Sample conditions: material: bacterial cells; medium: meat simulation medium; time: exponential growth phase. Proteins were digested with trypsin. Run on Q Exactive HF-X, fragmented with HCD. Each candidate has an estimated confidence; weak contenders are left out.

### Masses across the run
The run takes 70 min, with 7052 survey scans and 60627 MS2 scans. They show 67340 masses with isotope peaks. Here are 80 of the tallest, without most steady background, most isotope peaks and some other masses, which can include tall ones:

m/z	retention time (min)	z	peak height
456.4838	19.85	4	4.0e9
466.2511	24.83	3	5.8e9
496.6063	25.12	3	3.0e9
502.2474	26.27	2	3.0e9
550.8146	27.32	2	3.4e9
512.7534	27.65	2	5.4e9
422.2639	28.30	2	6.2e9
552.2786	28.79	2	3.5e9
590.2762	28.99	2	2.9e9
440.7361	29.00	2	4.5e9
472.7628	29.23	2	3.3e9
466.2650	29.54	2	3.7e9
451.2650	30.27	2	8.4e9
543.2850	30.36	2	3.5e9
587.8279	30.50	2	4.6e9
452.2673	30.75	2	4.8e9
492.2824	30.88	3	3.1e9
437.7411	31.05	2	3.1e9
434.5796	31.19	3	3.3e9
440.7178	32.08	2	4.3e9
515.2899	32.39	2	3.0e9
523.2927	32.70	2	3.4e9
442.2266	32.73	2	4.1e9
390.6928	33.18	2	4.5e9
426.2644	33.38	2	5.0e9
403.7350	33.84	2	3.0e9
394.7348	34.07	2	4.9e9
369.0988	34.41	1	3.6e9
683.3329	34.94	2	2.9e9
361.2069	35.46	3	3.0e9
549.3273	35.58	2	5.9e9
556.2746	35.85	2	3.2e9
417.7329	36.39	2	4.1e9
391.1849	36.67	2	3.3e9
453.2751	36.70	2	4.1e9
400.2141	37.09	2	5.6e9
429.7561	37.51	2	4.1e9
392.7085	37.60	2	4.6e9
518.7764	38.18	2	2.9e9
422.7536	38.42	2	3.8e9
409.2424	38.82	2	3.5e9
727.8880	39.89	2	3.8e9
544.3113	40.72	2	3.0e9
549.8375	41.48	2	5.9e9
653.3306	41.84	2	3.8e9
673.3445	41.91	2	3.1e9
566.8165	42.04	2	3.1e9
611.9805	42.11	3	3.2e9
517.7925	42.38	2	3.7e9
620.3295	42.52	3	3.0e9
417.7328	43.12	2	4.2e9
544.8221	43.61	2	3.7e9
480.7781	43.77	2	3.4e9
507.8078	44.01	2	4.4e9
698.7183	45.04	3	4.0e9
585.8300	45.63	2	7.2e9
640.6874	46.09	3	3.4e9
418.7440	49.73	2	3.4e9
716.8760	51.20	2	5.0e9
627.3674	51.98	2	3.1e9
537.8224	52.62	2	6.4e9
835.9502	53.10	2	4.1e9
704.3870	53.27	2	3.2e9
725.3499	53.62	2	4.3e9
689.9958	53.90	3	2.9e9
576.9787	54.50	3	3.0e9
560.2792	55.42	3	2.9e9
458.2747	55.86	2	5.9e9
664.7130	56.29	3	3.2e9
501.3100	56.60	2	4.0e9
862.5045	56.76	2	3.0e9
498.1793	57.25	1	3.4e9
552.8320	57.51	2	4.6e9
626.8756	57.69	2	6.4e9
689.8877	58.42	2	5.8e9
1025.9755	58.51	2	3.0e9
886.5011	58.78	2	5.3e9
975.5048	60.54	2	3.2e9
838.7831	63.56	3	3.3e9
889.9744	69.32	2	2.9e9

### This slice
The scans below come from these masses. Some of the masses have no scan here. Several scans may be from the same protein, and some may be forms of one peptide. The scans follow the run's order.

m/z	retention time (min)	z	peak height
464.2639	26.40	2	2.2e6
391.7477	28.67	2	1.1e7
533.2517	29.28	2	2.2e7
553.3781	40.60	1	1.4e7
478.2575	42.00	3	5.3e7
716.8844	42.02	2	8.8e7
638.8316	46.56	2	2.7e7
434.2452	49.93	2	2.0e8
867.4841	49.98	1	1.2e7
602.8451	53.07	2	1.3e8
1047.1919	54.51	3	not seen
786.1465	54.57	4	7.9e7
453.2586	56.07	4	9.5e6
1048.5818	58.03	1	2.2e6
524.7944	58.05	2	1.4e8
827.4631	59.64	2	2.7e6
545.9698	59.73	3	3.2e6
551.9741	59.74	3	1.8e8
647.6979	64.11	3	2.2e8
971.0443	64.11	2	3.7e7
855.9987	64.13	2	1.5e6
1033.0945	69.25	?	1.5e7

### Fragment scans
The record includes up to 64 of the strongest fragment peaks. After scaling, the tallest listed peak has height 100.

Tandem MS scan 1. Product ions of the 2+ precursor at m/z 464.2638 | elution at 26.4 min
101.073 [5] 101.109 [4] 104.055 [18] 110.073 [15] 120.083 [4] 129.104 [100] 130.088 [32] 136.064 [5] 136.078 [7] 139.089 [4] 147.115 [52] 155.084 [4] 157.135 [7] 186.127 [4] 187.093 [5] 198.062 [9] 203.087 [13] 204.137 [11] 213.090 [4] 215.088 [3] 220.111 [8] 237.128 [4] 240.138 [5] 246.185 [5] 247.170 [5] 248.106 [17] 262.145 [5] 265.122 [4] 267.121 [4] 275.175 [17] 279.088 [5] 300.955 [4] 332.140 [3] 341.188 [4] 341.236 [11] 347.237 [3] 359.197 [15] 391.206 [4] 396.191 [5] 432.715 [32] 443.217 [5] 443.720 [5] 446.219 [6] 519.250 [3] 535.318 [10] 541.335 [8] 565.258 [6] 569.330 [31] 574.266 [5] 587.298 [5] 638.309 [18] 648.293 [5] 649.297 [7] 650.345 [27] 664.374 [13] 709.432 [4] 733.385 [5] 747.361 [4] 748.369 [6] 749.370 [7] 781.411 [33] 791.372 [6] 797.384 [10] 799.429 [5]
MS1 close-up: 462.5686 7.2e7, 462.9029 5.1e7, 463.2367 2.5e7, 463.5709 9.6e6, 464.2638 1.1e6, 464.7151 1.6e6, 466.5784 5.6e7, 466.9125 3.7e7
Ions assigned: 147.115 = y1 +K, 262.145 = y2 +D, 359.197 = y3 +P, 587.298 = y5 +PM, 341.236 = b3 +ALR, 569.330 = b5 +PM, 781.411 = b7 +PD, 391.206 = b7++, 129.104 = y1-H2O, 130.088 = y1-NH3, 341.188 = y3-H2O, 157.135 = a2, 541.335 = a5, 101.109 = imm(K), 104.055 = imm(M)
Peptide candidates:
1. ALRPMPDK, probability 95%

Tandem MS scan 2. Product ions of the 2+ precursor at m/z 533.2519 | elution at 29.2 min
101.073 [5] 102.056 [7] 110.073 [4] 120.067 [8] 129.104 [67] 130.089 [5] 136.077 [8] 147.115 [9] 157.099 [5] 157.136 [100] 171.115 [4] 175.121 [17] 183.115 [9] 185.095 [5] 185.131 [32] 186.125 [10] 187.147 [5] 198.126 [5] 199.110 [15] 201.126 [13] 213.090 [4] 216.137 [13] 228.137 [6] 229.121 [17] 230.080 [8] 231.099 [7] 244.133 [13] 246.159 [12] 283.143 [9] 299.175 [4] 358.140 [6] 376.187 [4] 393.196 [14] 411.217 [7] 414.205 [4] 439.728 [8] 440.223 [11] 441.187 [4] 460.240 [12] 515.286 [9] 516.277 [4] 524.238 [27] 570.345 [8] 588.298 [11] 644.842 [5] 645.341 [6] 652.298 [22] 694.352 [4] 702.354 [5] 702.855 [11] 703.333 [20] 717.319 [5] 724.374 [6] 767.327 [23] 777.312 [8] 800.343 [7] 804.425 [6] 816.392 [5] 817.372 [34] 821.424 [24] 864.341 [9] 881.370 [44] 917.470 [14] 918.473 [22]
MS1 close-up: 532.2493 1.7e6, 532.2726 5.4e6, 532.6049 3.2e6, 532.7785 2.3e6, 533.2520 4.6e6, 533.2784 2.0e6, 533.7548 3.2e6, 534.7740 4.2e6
Ions assigned: 175.121 = y1 +R, 246.159 = y2 +A, 393.196 = y3 +M(+15.99), 524.238 = y4 +M, 652.298 = y5 +Q, 767.327 = y6 +D, 881.370 = y7 +N, 441.187 = y7++, 185.131 = b2 +AL, 299.175 = b3 +N, 414.205 = b4 +D, 460.240 = y4-CH4SO, 588.298 = y5-CH4SO, 817.372 = y7-CH4SO, 864.341 = y7-NH3, 157.136 = a2, 358.140 = internal NDQ, 101.073 = imm(Q)
Peptide candidates:
1. ALNDQMM(+15.99)AR, probability 90%
2. ALNDQM(+15.99)MAR, probability 5%
Same sequence; the site is what is uncertain.

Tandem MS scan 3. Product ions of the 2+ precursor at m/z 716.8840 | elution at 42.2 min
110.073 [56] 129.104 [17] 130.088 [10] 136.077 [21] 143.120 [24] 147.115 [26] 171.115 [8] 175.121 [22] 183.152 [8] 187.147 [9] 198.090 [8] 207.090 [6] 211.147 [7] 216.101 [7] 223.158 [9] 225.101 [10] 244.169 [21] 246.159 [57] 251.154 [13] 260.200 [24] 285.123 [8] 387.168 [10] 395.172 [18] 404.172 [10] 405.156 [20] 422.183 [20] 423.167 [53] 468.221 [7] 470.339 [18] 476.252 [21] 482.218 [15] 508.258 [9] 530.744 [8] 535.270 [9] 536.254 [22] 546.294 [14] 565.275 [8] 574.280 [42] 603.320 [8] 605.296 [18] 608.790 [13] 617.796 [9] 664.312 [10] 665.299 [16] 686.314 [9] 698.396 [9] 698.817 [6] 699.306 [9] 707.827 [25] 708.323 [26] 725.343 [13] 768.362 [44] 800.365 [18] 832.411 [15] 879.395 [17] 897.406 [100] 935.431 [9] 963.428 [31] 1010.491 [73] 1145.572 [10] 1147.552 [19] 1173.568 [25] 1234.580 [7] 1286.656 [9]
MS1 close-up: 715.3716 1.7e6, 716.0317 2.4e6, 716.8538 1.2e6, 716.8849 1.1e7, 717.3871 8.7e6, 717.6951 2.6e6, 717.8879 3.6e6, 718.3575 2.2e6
Ions assigned: 147.115 = y1 +K, 260.200 = y2 +I, 470.339 = y4 +PI, 387.168 = b3 +RDD, 686.314 = b6 +LGE, 800.365 = b7 +N, 963.428 = b8 +Y, 482.218 = b8++, 530.744 = b9++ +P, 1173.568 = b10 +I, 1286.656 = b11 +I, 129.104 = y1-H2O, 130.088 = y1-NH3, 935.431 = a8, 1145.572 = a10, 136.077 = imm(Y)
Peptide candidates:
1. RDDLGENYPIIK, probability 99%

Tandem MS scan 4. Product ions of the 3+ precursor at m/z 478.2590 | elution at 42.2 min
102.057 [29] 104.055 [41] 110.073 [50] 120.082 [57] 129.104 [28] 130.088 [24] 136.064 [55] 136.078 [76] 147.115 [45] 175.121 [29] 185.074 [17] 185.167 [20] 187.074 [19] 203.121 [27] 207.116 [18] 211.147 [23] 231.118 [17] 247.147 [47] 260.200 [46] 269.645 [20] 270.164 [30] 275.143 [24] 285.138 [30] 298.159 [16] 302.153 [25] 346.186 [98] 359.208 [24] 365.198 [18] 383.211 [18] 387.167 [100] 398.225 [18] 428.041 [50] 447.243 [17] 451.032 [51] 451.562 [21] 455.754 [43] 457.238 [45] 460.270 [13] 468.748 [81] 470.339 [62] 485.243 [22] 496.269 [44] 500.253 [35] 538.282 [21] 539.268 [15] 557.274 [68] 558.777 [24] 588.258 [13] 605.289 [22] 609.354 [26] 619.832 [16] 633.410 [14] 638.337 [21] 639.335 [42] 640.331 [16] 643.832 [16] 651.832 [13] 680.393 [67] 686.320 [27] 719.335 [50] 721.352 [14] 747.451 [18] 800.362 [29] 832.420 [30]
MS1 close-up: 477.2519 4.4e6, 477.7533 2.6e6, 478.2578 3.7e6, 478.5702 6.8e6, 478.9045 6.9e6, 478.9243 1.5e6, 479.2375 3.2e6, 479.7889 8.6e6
Same neutral mass as scan 3, at another charge and at about the same time. The peaks in common include scan 3's b3, b6, b7, y1, y2 and y4.
Ions assigned: 147.115 = y1 +K, 260.200 = y2 +I, 470.339 = y4 +PI, 633.410 = y5 +Y, 747.451 = y6 +N, 387.167 = b3 +RDD, 500.253 = b4 +L, 557.274 = b5 +G, 686.320 = b6 +E, 800.362 = b7 +N, 643.832 = b11++, 129.104 = y1-H2O, 130.088 = y1-NH3, 539.268 = b5-H2O, 102.057 = imm(E), 136.078 = imm(Y)
Peptide candidates:
1. RDDLGENYPIIK, probability 99%

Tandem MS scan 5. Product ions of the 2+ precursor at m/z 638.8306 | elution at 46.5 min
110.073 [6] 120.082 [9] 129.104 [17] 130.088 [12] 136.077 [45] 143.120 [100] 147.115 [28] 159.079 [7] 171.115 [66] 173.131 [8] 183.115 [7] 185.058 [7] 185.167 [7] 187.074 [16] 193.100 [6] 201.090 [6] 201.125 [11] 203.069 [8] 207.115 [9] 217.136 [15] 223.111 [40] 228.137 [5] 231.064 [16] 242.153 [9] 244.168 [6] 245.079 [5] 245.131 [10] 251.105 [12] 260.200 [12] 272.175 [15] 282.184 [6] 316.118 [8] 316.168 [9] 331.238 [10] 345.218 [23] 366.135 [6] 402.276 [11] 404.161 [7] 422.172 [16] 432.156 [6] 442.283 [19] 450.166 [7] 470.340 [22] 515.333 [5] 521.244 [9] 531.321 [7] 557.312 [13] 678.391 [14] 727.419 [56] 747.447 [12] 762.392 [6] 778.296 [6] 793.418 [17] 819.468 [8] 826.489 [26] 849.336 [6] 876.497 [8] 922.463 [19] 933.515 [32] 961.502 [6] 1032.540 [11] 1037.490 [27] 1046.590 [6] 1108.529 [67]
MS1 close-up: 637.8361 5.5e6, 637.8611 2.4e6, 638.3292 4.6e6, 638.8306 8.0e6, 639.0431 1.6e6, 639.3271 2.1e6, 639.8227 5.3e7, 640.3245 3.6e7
Compared with scan 3, this peptide measures about 156.11 Da lighter. The peaks in common include scan 3's y1, y2 and y4. Shifted by that mass: scan 3's b3 to 231.064 (b2 here).
Ions assigned: 147.115 = y1 +K, 260.200 = y2 +I, 470.340 = y4 +PI, 747.447 = y6 +NY, 876.497 = y7 +E, 933.515 = y8 +G, 231.064 = b2 +DD, 129.104 = y1-H2O, 130.088 = y1-NH3, 203.069 = a2, 136.077 = imm(Y)
Peptide candidates:
1. DDLGENYPIIK, probability 99%
Probable co-eluting peptide: AVADEDFEAALK [z=2] - 171.115 = b2, 242.153 = b3, 331.238 = y3, 402.276 = y4, 531.321 = y5, 678.391 = y6, 793.418 = y7, 922.463 = y8, 1037.490 = y9, 1108.529 = y10

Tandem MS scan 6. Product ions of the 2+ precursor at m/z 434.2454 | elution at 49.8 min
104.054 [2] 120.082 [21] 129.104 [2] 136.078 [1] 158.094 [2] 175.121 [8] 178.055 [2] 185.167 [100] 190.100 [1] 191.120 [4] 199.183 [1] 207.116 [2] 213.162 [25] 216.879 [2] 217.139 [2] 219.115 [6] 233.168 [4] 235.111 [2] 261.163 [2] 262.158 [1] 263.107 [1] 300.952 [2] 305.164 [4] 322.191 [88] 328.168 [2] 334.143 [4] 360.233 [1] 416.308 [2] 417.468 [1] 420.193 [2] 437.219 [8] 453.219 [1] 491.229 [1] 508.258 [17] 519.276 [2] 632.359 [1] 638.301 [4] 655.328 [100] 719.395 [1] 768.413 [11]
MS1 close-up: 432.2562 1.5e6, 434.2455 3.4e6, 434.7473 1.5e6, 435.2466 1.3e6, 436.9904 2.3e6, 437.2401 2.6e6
Ions assigned: 175.121 = y1 +R, 322.191 = y2 +F, 437.219 = y3 +D, 508.258 = y4 +A, 655.328 = y5 +F, 328.168 = y5++, 768.413 = y6 +I, 213.162 = b2 +VI, 360.233 = b3 +F, 158.094 = y1-NH3, 305.164 = y2-NH3, 420.193 = y3-NH3, 491.229 = y4-NH3, 638.301 = y5-NH3, 185.167 = a2, 191.120 = internal FA-CO, 219.115 = internal FA, 233.168 = internal IF-CO, 235.111 = internal DF-CO, 261.163 = internal IF, 263.107 = internal DF, 334.143 = internal FAD, 120.082 = imm(F)
Peptide candidates:
1. VIFADFR, probability 99%

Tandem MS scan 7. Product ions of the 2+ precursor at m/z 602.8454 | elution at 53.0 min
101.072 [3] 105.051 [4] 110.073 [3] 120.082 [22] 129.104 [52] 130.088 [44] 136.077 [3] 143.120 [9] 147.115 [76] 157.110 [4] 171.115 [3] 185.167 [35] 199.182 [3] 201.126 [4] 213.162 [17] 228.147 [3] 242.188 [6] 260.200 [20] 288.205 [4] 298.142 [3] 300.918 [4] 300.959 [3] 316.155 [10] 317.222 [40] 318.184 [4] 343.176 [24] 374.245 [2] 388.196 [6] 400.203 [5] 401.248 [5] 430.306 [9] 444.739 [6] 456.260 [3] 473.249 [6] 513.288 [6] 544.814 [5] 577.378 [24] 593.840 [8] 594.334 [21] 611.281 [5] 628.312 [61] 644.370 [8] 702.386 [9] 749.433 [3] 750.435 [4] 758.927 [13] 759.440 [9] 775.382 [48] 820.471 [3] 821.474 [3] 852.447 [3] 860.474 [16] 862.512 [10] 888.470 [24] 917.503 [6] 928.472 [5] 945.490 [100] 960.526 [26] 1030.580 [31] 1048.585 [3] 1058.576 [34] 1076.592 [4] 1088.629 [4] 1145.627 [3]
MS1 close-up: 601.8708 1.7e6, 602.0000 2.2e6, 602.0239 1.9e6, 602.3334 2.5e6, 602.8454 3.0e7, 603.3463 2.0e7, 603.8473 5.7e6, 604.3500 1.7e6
Ions assigned: 147.115 = y1 +K, 260.200 = y2 +I, 317.222 = y3 +G, 430.306 = y4 +L, 577.378 = y5 +F, 749.433 = y7 +GD, 862.512 = y8 +L, 1048.585 = y10 +AD, 228.147 = b2 +RA, 343.176 = b3 +D, 456.260 = b4 +L, 513.288 = b5 +G, 628.312 = b6 +D, 775.382 = b7 +F, 388.196 = b7++, 888.470 = b8 +L, 444.739 = b8++, 945.490 = b9 +G, 473.249 = b9++, 1058.576 = b10 +I, 129.104 = y1-H2O, 130.088 = y1-NH3, 242.188 = y2-H2O, 611.281 = b6-NH3, 928.472 = b9-NH3, 860.474 = a8, 1030.580 = a10, 593.840 = prec-H2O++, 594.334 = prec-NH3++, 143.120 = internal LG-CO, 171.115 = internal LG, 318.184 = internal FLG, 120.082 = imm(F)
Peptide candidates:
1. RADLGDFLGIK, probability 99%

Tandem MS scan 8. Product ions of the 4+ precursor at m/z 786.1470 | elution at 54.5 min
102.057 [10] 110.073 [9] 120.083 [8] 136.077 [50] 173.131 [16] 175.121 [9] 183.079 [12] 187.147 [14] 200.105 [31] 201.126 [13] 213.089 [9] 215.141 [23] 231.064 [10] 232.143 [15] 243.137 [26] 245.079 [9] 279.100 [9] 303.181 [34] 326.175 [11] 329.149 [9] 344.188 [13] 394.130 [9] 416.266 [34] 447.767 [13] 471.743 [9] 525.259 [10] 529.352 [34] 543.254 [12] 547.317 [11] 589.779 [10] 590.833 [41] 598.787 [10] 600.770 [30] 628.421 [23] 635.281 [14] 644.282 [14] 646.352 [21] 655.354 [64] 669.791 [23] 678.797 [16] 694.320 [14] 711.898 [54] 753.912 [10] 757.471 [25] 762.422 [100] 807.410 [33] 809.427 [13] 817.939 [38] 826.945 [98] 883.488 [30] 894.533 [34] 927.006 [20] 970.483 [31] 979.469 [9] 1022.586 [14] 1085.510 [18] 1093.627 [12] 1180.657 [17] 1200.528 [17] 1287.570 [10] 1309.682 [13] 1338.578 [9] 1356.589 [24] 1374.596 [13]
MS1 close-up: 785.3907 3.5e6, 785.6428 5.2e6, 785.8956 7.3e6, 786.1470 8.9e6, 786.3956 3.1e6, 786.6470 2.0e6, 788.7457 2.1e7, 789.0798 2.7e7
Ions assigned: 175.121 = y1 +R, 232.143 = y2 +G, 303.181 = y3 +A, 416.266 = y4 +I, 529.352 = y5 +I, 628.421 = y6 +V, 757.471 = y7 +E, 894.533 = y8 +H, 447.767 = y8++, 1022.586 = y9 +Q, 1093.627 = y10 +A, 547.317 = y10++, 1180.657 = y11 +S, 590.833 = y11++, 655.354 = y12++ +E, 711.898 = y13++ +L, 762.422 = y14++ +T, 826.945 = y15++ +E, 883.488 = y16++ +L, 927.006 = y17++ +S, 200.105 = b2 +AQ, 329.149 = b3 +E, 694.320 = b6 +LHD, 807.410 = b7 +L, 970.483 = b8 +Y, 1085.510 = b9 +D, 543.254 = b9++, 1200.528 = b10 +D, 600.770 = b10++, 1287.570 = b11 +S, 644.282 = b11++, 1374.596 = b12 +S, 646.352 = y12-H2O++, 753.912 = y14-NH3++, 817.939 = y15-H2O++, 183.079 = b2-NH3, 635.281 = b11-H2O++, 1356.589 = b12-H2O, 678.797 = b12-H2O++, 173.131 = internal SL-CO, 187.147 = internal TL-CO, 201.126 = internal SL, 215.141 = internal TL, 231.064 = internal DD, 243.137 = internal EL, 279.100 = internal YD, 326.175 = internal LET-H2O, 344.188 = internal LET, 394.130 = internal YDD, 102.057 = imm(E), 110.073 = imm(H), 136.077 = imm(Y)
Peptide candidates:
1. AQELHDLYDDSSLETLESAQHEVIIAGR selected as M+2, probability 99%

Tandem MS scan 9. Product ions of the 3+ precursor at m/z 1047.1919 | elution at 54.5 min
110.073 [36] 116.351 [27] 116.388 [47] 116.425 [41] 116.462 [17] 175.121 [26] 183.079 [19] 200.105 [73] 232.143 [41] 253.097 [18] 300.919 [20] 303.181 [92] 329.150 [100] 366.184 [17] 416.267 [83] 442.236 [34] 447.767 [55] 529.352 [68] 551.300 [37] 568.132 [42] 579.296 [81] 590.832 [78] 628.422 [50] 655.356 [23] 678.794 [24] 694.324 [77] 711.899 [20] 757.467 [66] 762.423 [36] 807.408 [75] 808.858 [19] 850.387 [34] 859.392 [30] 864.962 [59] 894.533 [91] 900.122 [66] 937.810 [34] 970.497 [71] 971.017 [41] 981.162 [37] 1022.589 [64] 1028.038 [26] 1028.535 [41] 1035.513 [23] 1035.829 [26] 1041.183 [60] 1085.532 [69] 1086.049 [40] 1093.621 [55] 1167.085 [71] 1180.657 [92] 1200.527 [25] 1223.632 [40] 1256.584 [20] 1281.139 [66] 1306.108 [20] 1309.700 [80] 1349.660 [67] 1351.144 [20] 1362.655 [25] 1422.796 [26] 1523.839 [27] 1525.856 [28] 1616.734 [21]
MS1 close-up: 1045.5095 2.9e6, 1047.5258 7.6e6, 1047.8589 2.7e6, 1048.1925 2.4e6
Ions assigned: 175.121 = y1 +R, 232.143 = y2 +G, 303.181 = y3 +A, 416.267 = y4 +I, 529.352 = y5 +I, 628.422 = y6 +V, 757.467 = y7 +E, 894.533 = y8 +H, 447.767 = y8++, 1022.589 = y9 +Q, 1093.621 = y10 +A, 1180.657 = y11 +S, 590.832 = y11++, 1309.700 = y12 +E, 655.356 = y12++, 1422.796 = y13 +L, 711.899 = y13++, 1523.839 = y14 +T, 762.423 = y14++, 1028.038 = y19++, 1167.085 = y21++ +YD, 1223.632 = y22++ +L, 1281.139 = y23++ +D, 1349.660 = y24++ +H, 937.810 = y25+++ +L, 200.105 = b2 +AQ, 329.150 = b3 +E, 442.236 = b4 +L, 579.296 = b5 +H, 694.324 = b6 +D, 807.408 = b7 +L, 1200.527 = b10 +YDD, 1616.734 = b14, 859.392 = b15++ +T, 1256.584 = b22++, 1306.108 = b23++ +V, 1362.655 = b24++ +I, 183.079 = b2-NH3, 678.794 = b12-H2O++, 850.387 = b15-H2O++, 551.300 = a5, 1041.183 = prec-H2O+++, 253.097 = internal HD, 366.184 = internal LHD, 110.073 = imm(H), 1028.535 = y19++ isotope
Peptide candidates:
1. AQELHDLYDDSSLETLESAQHEVIIAGR, probability 99%

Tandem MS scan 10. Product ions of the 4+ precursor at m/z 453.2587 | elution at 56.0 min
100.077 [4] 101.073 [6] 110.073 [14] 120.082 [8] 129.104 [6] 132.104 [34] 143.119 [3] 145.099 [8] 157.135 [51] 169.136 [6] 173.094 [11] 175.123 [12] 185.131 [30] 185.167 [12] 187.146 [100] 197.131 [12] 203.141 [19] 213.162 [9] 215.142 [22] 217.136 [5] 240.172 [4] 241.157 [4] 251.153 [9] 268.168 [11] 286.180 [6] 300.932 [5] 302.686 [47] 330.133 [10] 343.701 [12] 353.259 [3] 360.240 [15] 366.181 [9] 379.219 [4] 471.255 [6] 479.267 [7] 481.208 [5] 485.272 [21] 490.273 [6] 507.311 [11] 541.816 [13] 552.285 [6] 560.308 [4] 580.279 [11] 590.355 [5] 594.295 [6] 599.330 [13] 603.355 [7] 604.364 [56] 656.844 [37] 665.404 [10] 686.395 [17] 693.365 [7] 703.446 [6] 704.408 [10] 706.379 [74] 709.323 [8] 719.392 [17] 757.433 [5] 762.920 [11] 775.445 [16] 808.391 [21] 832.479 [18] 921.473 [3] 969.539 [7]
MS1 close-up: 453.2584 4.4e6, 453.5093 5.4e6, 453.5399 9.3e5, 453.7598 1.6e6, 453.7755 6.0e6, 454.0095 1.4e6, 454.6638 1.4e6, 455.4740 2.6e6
Ions assigned: 175.123 = y1 +R, 360.240 = y3 +GK, 507.311 = y4 +F, 604.364 = y5 +P, 302.686 = y5++, 719.392 = y6 +D, 832.479 = y7 +L, 969.539 = y8 +H, 485.272 = y8++, 541.816 = y9++ +L, 599.330 = y10++ +D, 656.844 = y11++ +D, 706.379 = y12++ +V, 471.255 = y12+++, 762.920 = y13++ +I, 185.131 = b2 +LA, 286.180 = b3 +T, 268.168 = b3-H2O, 157.135 = a2, 145.099 = internal AT-CO, 173.094 = internal AT, 185.167 = internal IV-CO, 187.146 = internal TI-CO, 197.131 = internal TI-H2O, 213.162 = internal IV, 215.142 = internal TI, 251.153 = internal LH, 330.133 = internal VDD, 366.181 = internal DLH, 479.267 = internal DLHL, 481.208 = internal DDLH, 110.073 = imm(H), 120.082 = imm(F)
Peptide candidates:
1. LATIVDDLHLDPFGKR, probability 99%
Probable co-eluting peptide: KVFDLTAL [z=2] - 132.104 = y1, 203.141 = y2, 490.273 = b4, 603.355 = b5, 704.408 = b6, 775.445 = b7

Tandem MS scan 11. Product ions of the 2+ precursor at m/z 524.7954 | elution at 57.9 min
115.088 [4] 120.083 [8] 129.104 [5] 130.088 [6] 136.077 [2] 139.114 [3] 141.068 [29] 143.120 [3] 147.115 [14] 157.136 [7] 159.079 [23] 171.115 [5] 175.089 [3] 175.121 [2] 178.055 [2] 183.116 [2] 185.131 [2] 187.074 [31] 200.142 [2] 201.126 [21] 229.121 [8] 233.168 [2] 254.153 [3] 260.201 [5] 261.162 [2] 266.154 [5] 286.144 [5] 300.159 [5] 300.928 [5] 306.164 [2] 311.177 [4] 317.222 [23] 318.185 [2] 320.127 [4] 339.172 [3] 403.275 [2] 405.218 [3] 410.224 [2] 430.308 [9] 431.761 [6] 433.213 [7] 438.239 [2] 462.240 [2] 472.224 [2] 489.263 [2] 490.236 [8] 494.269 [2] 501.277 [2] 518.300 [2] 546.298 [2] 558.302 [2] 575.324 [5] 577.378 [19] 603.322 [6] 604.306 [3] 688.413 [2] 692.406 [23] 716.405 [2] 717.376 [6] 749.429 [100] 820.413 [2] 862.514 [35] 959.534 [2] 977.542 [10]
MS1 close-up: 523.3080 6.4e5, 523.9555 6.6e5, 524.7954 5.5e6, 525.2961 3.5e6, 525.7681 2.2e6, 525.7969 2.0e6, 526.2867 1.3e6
Compared with scan 7, the neutral mass is about 156.10 Da lighter. The peaks in common include that scan's y1, y2, y3, y4, y5, y7 and y8. Shifted by that mass: scan 7's b3 to 187.074 (b2 here), b4 to 300.159 (b3 here).
Ions assigned: 147.115 = y1 +K, 260.201 = y2 +I, 317.222 = y3 +G, 430.308 = y4 +L, 577.378 = y5 +F, 692.406 = y6 +D, 749.429 = y7 +G, 862.514 = y8 +L, 431.761 = y8++, 977.542 = y9 +D, 187.074 = b2 +AD, 300.159 = b3 +L, 129.104 = y1-H2O, 130.088 = y1-NH3, 959.534 = y9-H2O, 339.172 = b4-H2O, 159.079 = a2, 143.120 = internal LG-CO, 171.115 = internal LG, 201.126 = internal DL-CO, 229.121 = internal DL, 233.168 = internal FL-CO, 261.162 = internal FL, 286.144 = internal DLG, 318.185 = internal FLG, 320.127 = internal GDF, 433.213 = internal LGDF, 120.083 = imm(F)
Peptide candidates:
1. ADLGDFLGIK, probability 99%

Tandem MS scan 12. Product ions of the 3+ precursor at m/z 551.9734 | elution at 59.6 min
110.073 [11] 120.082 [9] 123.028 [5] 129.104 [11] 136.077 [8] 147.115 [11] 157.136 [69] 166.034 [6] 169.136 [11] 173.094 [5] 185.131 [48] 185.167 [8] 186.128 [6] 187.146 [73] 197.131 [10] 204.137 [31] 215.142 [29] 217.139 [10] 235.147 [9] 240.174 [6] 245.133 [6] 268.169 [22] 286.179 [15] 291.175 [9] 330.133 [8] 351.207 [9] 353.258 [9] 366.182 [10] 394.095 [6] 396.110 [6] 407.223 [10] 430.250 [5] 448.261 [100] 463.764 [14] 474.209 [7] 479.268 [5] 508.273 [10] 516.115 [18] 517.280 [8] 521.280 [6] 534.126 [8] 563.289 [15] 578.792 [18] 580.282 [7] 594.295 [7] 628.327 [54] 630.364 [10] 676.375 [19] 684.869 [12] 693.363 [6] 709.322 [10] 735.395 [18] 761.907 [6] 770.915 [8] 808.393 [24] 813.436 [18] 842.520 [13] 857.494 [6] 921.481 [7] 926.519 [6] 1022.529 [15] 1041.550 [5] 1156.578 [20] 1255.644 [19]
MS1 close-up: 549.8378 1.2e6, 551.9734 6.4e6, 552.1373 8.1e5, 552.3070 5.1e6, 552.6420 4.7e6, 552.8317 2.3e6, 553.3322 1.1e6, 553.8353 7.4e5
Relative to scan 10, the neutral mass is about 156.11 Da lighter. Recurring here: scan 10's b2 and b3. Shifted by that mass: scan 10's y3 to 204.137 (y2 here), y4 to 351.207 (y3 here), y5 to 448.261 (y4 here), y6 to 563.289 (y5 here), y7 to 676.375 (y6 here).
Ions assigned: 147.115 = y1 +K, 204.137 = y2 +G, 351.207 = y3 +F, 448.261 = y4 +P, 563.289 = y5 +D, 676.375 = y6 +L, 813.436 = y7 +H, 407.223 = y7++, 926.519 = y8 +L, 463.764 = y8++, 1041.550 = y9 +D, 521.280 = y9++, 1156.578 = y10 +D, 578.792 = y10++, 1255.644 = y11 +V, 628.327 = y11++, 684.869 = y12++ +I, 735.395 = y13++ +T, 770.915 = y14++ +A, 185.131 = b2 +LA, 286.179 = b3 +T, 129.104 = y1-H2O, 186.128 = y2-H2O, 430.250 = y4-H2O, 761.907 = y14-H2O++, 268.169 = b3-H2O, 157.136 = a2, 173.094 = internal AT, 187.146 = internal TI-CO, 197.131 = internal TI-H2O, 215.142 = internal TI, 245.133 = internal PF, 330.133 = internal VDD, 366.182 = internal DLH, 479.268 = internal DLHL, 110.073 = imm(H), 120.082 = imm(F)
Peptide candidates:
1. LATIVDDLHLDPFGK, probability 99%

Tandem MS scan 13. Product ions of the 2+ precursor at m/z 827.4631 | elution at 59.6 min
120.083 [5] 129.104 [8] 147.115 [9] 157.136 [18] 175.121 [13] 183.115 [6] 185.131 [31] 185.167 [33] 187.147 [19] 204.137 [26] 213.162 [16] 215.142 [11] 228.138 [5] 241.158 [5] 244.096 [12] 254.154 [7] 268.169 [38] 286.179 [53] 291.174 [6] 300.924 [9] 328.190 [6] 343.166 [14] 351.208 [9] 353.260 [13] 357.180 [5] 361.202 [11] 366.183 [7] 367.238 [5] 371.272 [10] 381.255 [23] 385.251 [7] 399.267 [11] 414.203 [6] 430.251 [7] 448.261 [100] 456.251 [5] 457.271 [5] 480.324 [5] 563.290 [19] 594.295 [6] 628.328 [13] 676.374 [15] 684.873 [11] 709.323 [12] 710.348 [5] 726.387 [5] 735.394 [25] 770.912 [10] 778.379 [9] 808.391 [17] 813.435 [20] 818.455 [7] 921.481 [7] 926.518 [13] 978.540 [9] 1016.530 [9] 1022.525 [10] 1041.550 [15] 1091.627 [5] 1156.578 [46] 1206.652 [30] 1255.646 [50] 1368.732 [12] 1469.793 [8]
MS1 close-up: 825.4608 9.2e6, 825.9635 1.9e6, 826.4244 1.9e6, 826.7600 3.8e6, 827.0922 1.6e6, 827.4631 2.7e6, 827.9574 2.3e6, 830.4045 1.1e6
Same neutral mass as scan 12, at another charge and at about the same time. The peaks in common include that scan's y8, y9, y10, y11, y11++, y12++, y13++ and y14++.
Ions assigned: 147.115 = y1 +K, 204.137 = y2 +G, 351.208 = y3 +F, 448.261 = y4 +P, 563.290 = y5 +D, 676.374 = y6 +L, 813.435 = y7 +H, 926.518 = y8 +L, 1041.550 = y9 +D, 1156.578 = y10 +D, 1255.646 = y11 +V, 628.328 = y11++, 1368.732 = y12 +I, 684.873 = y12++, 1469.793 = y13 +T, 735.394 = y13++, 770.912 = y14++ +A, 185.131 = b2 +LA, 286.179 = b3 +T, 399.267 = b4 +I, 978.540 = b9, 1091.627 = b10 +L, 1206.652 = b11 +D, 129.104 = y1-H2O, 430.251 = y4-H2O, 726.387 = y13-H2O++, 268.169 = b3-H2O, 381.255 = b4-H2O, 480.324 = b5-H2O, 157.136 = a2, 371.272 = a4, 818.455 = prec-H2O++, 185.167 = internal IV-CO, 187.147 = internal TI-CO, 213.162 = internal IV, 215.142 = internal TI, 328.190 = internal IVD, 366.183 = internal DLH, 385.251 = internal ATIV, 120.083 = imm(F)
Peptide candidates:
1. LATIVDDLHLDPFGK, probability 90%

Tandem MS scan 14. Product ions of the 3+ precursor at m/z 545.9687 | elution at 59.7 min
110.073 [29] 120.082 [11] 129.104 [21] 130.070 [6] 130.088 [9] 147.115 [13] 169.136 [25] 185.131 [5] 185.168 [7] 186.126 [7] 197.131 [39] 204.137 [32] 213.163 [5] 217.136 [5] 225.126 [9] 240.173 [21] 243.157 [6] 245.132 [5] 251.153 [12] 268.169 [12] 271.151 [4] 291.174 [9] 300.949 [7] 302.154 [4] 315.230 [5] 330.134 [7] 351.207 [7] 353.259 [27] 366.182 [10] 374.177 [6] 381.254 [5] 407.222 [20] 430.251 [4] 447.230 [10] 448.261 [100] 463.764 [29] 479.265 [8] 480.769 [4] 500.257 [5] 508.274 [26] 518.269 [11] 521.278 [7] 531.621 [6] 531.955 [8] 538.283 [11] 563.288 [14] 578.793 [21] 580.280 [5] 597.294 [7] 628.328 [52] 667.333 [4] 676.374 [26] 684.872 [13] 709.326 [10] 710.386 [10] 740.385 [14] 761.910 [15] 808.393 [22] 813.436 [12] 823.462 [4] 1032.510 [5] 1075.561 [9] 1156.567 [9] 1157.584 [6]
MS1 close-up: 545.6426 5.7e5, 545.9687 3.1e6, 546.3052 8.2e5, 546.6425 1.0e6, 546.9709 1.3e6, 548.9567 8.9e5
Relative to scan 12, this peptide measures about 18.01 Da lighter. Shared peaks include that scan's y6, y7, y7++, y8++, y9++, y10++, y11++ and y12++. Moved by the same mass, divided by the ion's charge: that scan's b3 to 268.169, y14++ to 761.910.
Ions assigned: 147.115 = y1 +K, 204.137 = y2 +G, 351.207 = y3 +F, 448.261 = y4 +P, 563.288 = y5 +D, 676.374 = y6 +L, 813.436 = y7 +H, 407.222 = y7++, 463.764 = y8++ +L, 521.278 = y9++ +D, 578.793 = y10++ +D, 628.328 = y11++ +V, 684.872 = y12++ +I, 761.910 = y14++ +AT(-18.01), 508.274 = y14+++, 185.131 = b2 +LA, 268.169 = b3 +T(-18.01), 381.254 = b4 +I, 710.386 = b7 +VDD, 823.462 = b8 +L, 480.769 = b9++ +H, 129.104 = y1-H2O, 130.088 = y1-NH3, 186.126 = y2-H2O, 430.251 = y4-H2O, 240.173 = a3, 353.259 = a4, 169.136 = internal T(-18.01)I-CO, 185.168 = internal IV-CO, 197.131 = internal T(-18.01)I, 213.163 = internal IV, 217.136 = internal PF-CO, 245.132 = internal PF, 251.153 = internal LH, 302.154 = internal PFG, 330.134 = internal VDD, 366.182 = internal DLH, 479.265 = internal DLHL, 110.073 = imm(H), 120.082 = imm(F)
Peptide candidates:
1. LAT(-18.01)IVDDLHLDPFGK, probability 90%

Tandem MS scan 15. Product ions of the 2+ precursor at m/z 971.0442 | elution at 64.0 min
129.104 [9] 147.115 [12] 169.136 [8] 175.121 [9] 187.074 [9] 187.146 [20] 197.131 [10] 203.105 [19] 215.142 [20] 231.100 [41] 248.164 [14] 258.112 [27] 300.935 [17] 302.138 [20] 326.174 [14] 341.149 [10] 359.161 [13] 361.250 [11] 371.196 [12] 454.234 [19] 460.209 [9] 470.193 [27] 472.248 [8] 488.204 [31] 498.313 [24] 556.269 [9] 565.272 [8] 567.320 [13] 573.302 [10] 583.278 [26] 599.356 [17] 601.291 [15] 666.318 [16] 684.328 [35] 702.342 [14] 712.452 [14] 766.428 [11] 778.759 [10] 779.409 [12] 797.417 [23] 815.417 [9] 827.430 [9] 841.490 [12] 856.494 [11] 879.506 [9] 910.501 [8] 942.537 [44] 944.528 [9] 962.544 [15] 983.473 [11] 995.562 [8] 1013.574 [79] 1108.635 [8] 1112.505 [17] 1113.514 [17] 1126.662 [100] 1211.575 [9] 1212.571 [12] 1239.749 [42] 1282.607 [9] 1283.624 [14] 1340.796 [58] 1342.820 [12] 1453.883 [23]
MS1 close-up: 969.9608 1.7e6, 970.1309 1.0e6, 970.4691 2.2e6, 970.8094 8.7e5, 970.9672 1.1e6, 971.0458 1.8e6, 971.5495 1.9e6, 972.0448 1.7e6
Ions assigned: 147.115 = y1 +K, 248.164 = y2 +T, 361.250 = y3 +L, 498.313 = y4 +H, 599.356 = y5 +T, 712.452 = y6 +L, 841.490 = y7 +E, 942.537 = y8 +T, 1013.574 = y9 +A, 1126.662 = y10 +L, 1239.749 = y11 +I, 1340.796 = y12 +T, 1453.883 = y13 +L, 231.100 = b2 +TE, 302.138 = b3 +A, 359.161 = b4 +G, 488.204 = b5 +E, 601.291 = b6 +L, 702.342 = b7 +T, 815.417 = b8 +I, 129.104 = y1-H2O, 995.562 = y9-H2O, 341.149 = b4-H2O, 470.193 = b5-H2O, 583.278 = b6-H2O, 684.328 = b7-H2O, 797.417 = b8-H2O, 910.501 = b9-H2O, 203.105 = a2, 460.209 = a5, 187.074 = internal GE, 187.146 = internal LT-CO, 197.131 = internal LT-H2O, 215.142 = internal LT, 258.112 = internal EAG, 371.196 = internal AGEL
Peptide candidates:
1. TEAGELTILATELTHLTK, probability 99%

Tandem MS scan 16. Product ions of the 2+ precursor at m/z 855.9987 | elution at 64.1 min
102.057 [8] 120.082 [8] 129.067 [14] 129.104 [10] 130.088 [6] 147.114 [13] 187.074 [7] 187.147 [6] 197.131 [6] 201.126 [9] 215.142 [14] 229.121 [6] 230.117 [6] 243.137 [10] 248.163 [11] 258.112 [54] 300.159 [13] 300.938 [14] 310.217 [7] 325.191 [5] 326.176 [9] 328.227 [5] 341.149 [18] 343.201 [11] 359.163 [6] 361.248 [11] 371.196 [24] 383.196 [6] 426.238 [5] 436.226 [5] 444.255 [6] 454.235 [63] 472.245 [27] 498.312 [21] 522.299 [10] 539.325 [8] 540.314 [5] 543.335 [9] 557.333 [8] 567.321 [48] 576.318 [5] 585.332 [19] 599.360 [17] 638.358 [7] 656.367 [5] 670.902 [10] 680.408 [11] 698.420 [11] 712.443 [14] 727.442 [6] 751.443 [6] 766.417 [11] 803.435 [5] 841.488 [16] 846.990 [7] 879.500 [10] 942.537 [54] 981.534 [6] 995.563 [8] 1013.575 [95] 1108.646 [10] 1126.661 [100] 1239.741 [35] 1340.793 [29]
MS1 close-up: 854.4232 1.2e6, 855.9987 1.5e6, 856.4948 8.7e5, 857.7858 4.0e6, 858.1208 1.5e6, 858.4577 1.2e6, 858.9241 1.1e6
Against scan 15, the neutral mass is about 230.09 Da lighter. The peaks in common include scan 15's y5, y6, y7, y8, y9, y10, y11 and y12. Moved by the same mass: that scan's b4 to 129.067 (b2 here), b5 to 258.112 (b3 here), b6 to 371.196 (b4 here), b7 to 472.245 (b5 here), b8 to 585.332 (b6 here).
Ions assigned: 147.114 = y1 +K, 248.163 = y2 +T, 361.248 = y3 +L, 498.312 = y4 +H, 599.360 = y5 +T, 712.443 = y6 +L, 841.488 = y7 +E, 942.537 = y8 +T, 1013.575 = y9 +A, 1126.661 = y10 +L, 1239.741 = y11 +I, 1340.793 = y12 +T, 670.902 = y12++, 727.442 = y13++ +L, 129.067 = b2 +AG, 258.112 = b3 +E, 371.196 = b4 +L, 472.245 = b5 +T, 585.332 = b6 +I, 698.420 = b7 +L, 129.104 = y1-H2O, 130.088 = y1-NH3, 995.563 = y9-H2O, 1108.646 = y10-H2O, 454.235 = b5-H2O, 567.321 = b6-H2O, 680.408 = b7-H2O, 751.443 = b8-H2O, 981.534 = b10-H2O, 230.117 = a3, 343.201 = a4, 557.333 = a6, 846.990 = prec-H2O++, 187.074 = internal GE, 187.147 = internal LT-CO, 197.131 = internal LT-H2O, 215.142 = internal LT, 243.137 = internal EL, 300.159 = internal GEL, 310.217 = internal LTI-H2O, 328.227 = internal LTI, 102.057 = imm(E)
Peptide candidates:
1. AGELTILATELTHLTK, probability 99%

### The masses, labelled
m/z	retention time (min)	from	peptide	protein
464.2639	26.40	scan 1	ALRPMPDK	lysS
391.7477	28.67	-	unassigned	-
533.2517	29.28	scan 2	ALNDQMM(+15.99)AR (site uncertain)	lysS
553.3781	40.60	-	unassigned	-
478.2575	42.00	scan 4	RDDLGENYPIIK	lysS
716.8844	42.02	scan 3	RDDLGENYPIIK	lysS
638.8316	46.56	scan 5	DDLGENYPIIK	lysS
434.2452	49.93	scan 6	VIFADFR	lysS
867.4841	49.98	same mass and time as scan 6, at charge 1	VIFADFR	lysS
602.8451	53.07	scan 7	RADLGDFLGIK	lysS
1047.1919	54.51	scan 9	AQELHDLYDDSSLETLESAQHEVIIAGR	lysS
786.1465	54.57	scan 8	AQELHDLYDDSSLETLESAQHEVIIAGR selected as M+2	lysS
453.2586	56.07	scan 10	LATIVDDLHLDPFGKR	lysS
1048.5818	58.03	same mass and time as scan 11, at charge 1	ADLGDFLGIK	lysS
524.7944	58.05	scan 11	ADLGDFLGIK	lysS
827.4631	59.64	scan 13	LATIVDDLHLDPFGK	lysS
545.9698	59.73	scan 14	LAT(-18.01)IVDDLHLDPFGK	lysS
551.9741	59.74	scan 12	LATIVDDLHLDPFGK	lysS
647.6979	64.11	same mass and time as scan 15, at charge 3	TEAGELTILATELTHLTK	lysS
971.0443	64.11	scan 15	TEAGELTILATELTHLTK	lysS
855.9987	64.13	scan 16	AGELTILATELTHLTK	lysS
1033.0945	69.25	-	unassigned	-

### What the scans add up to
- Scans 1, 2, 3, 4, 5, 6, 7, 8, 9, 10, 11, 12, 13, 14, 15 and 16: 12 peptides of Lysine--tRNA ligase (lysS, A0AB35G1K0). These scans cover residues 6-14, 18-33, 40-67, 77-83, 95-117 and 123-148 of its 493 residues.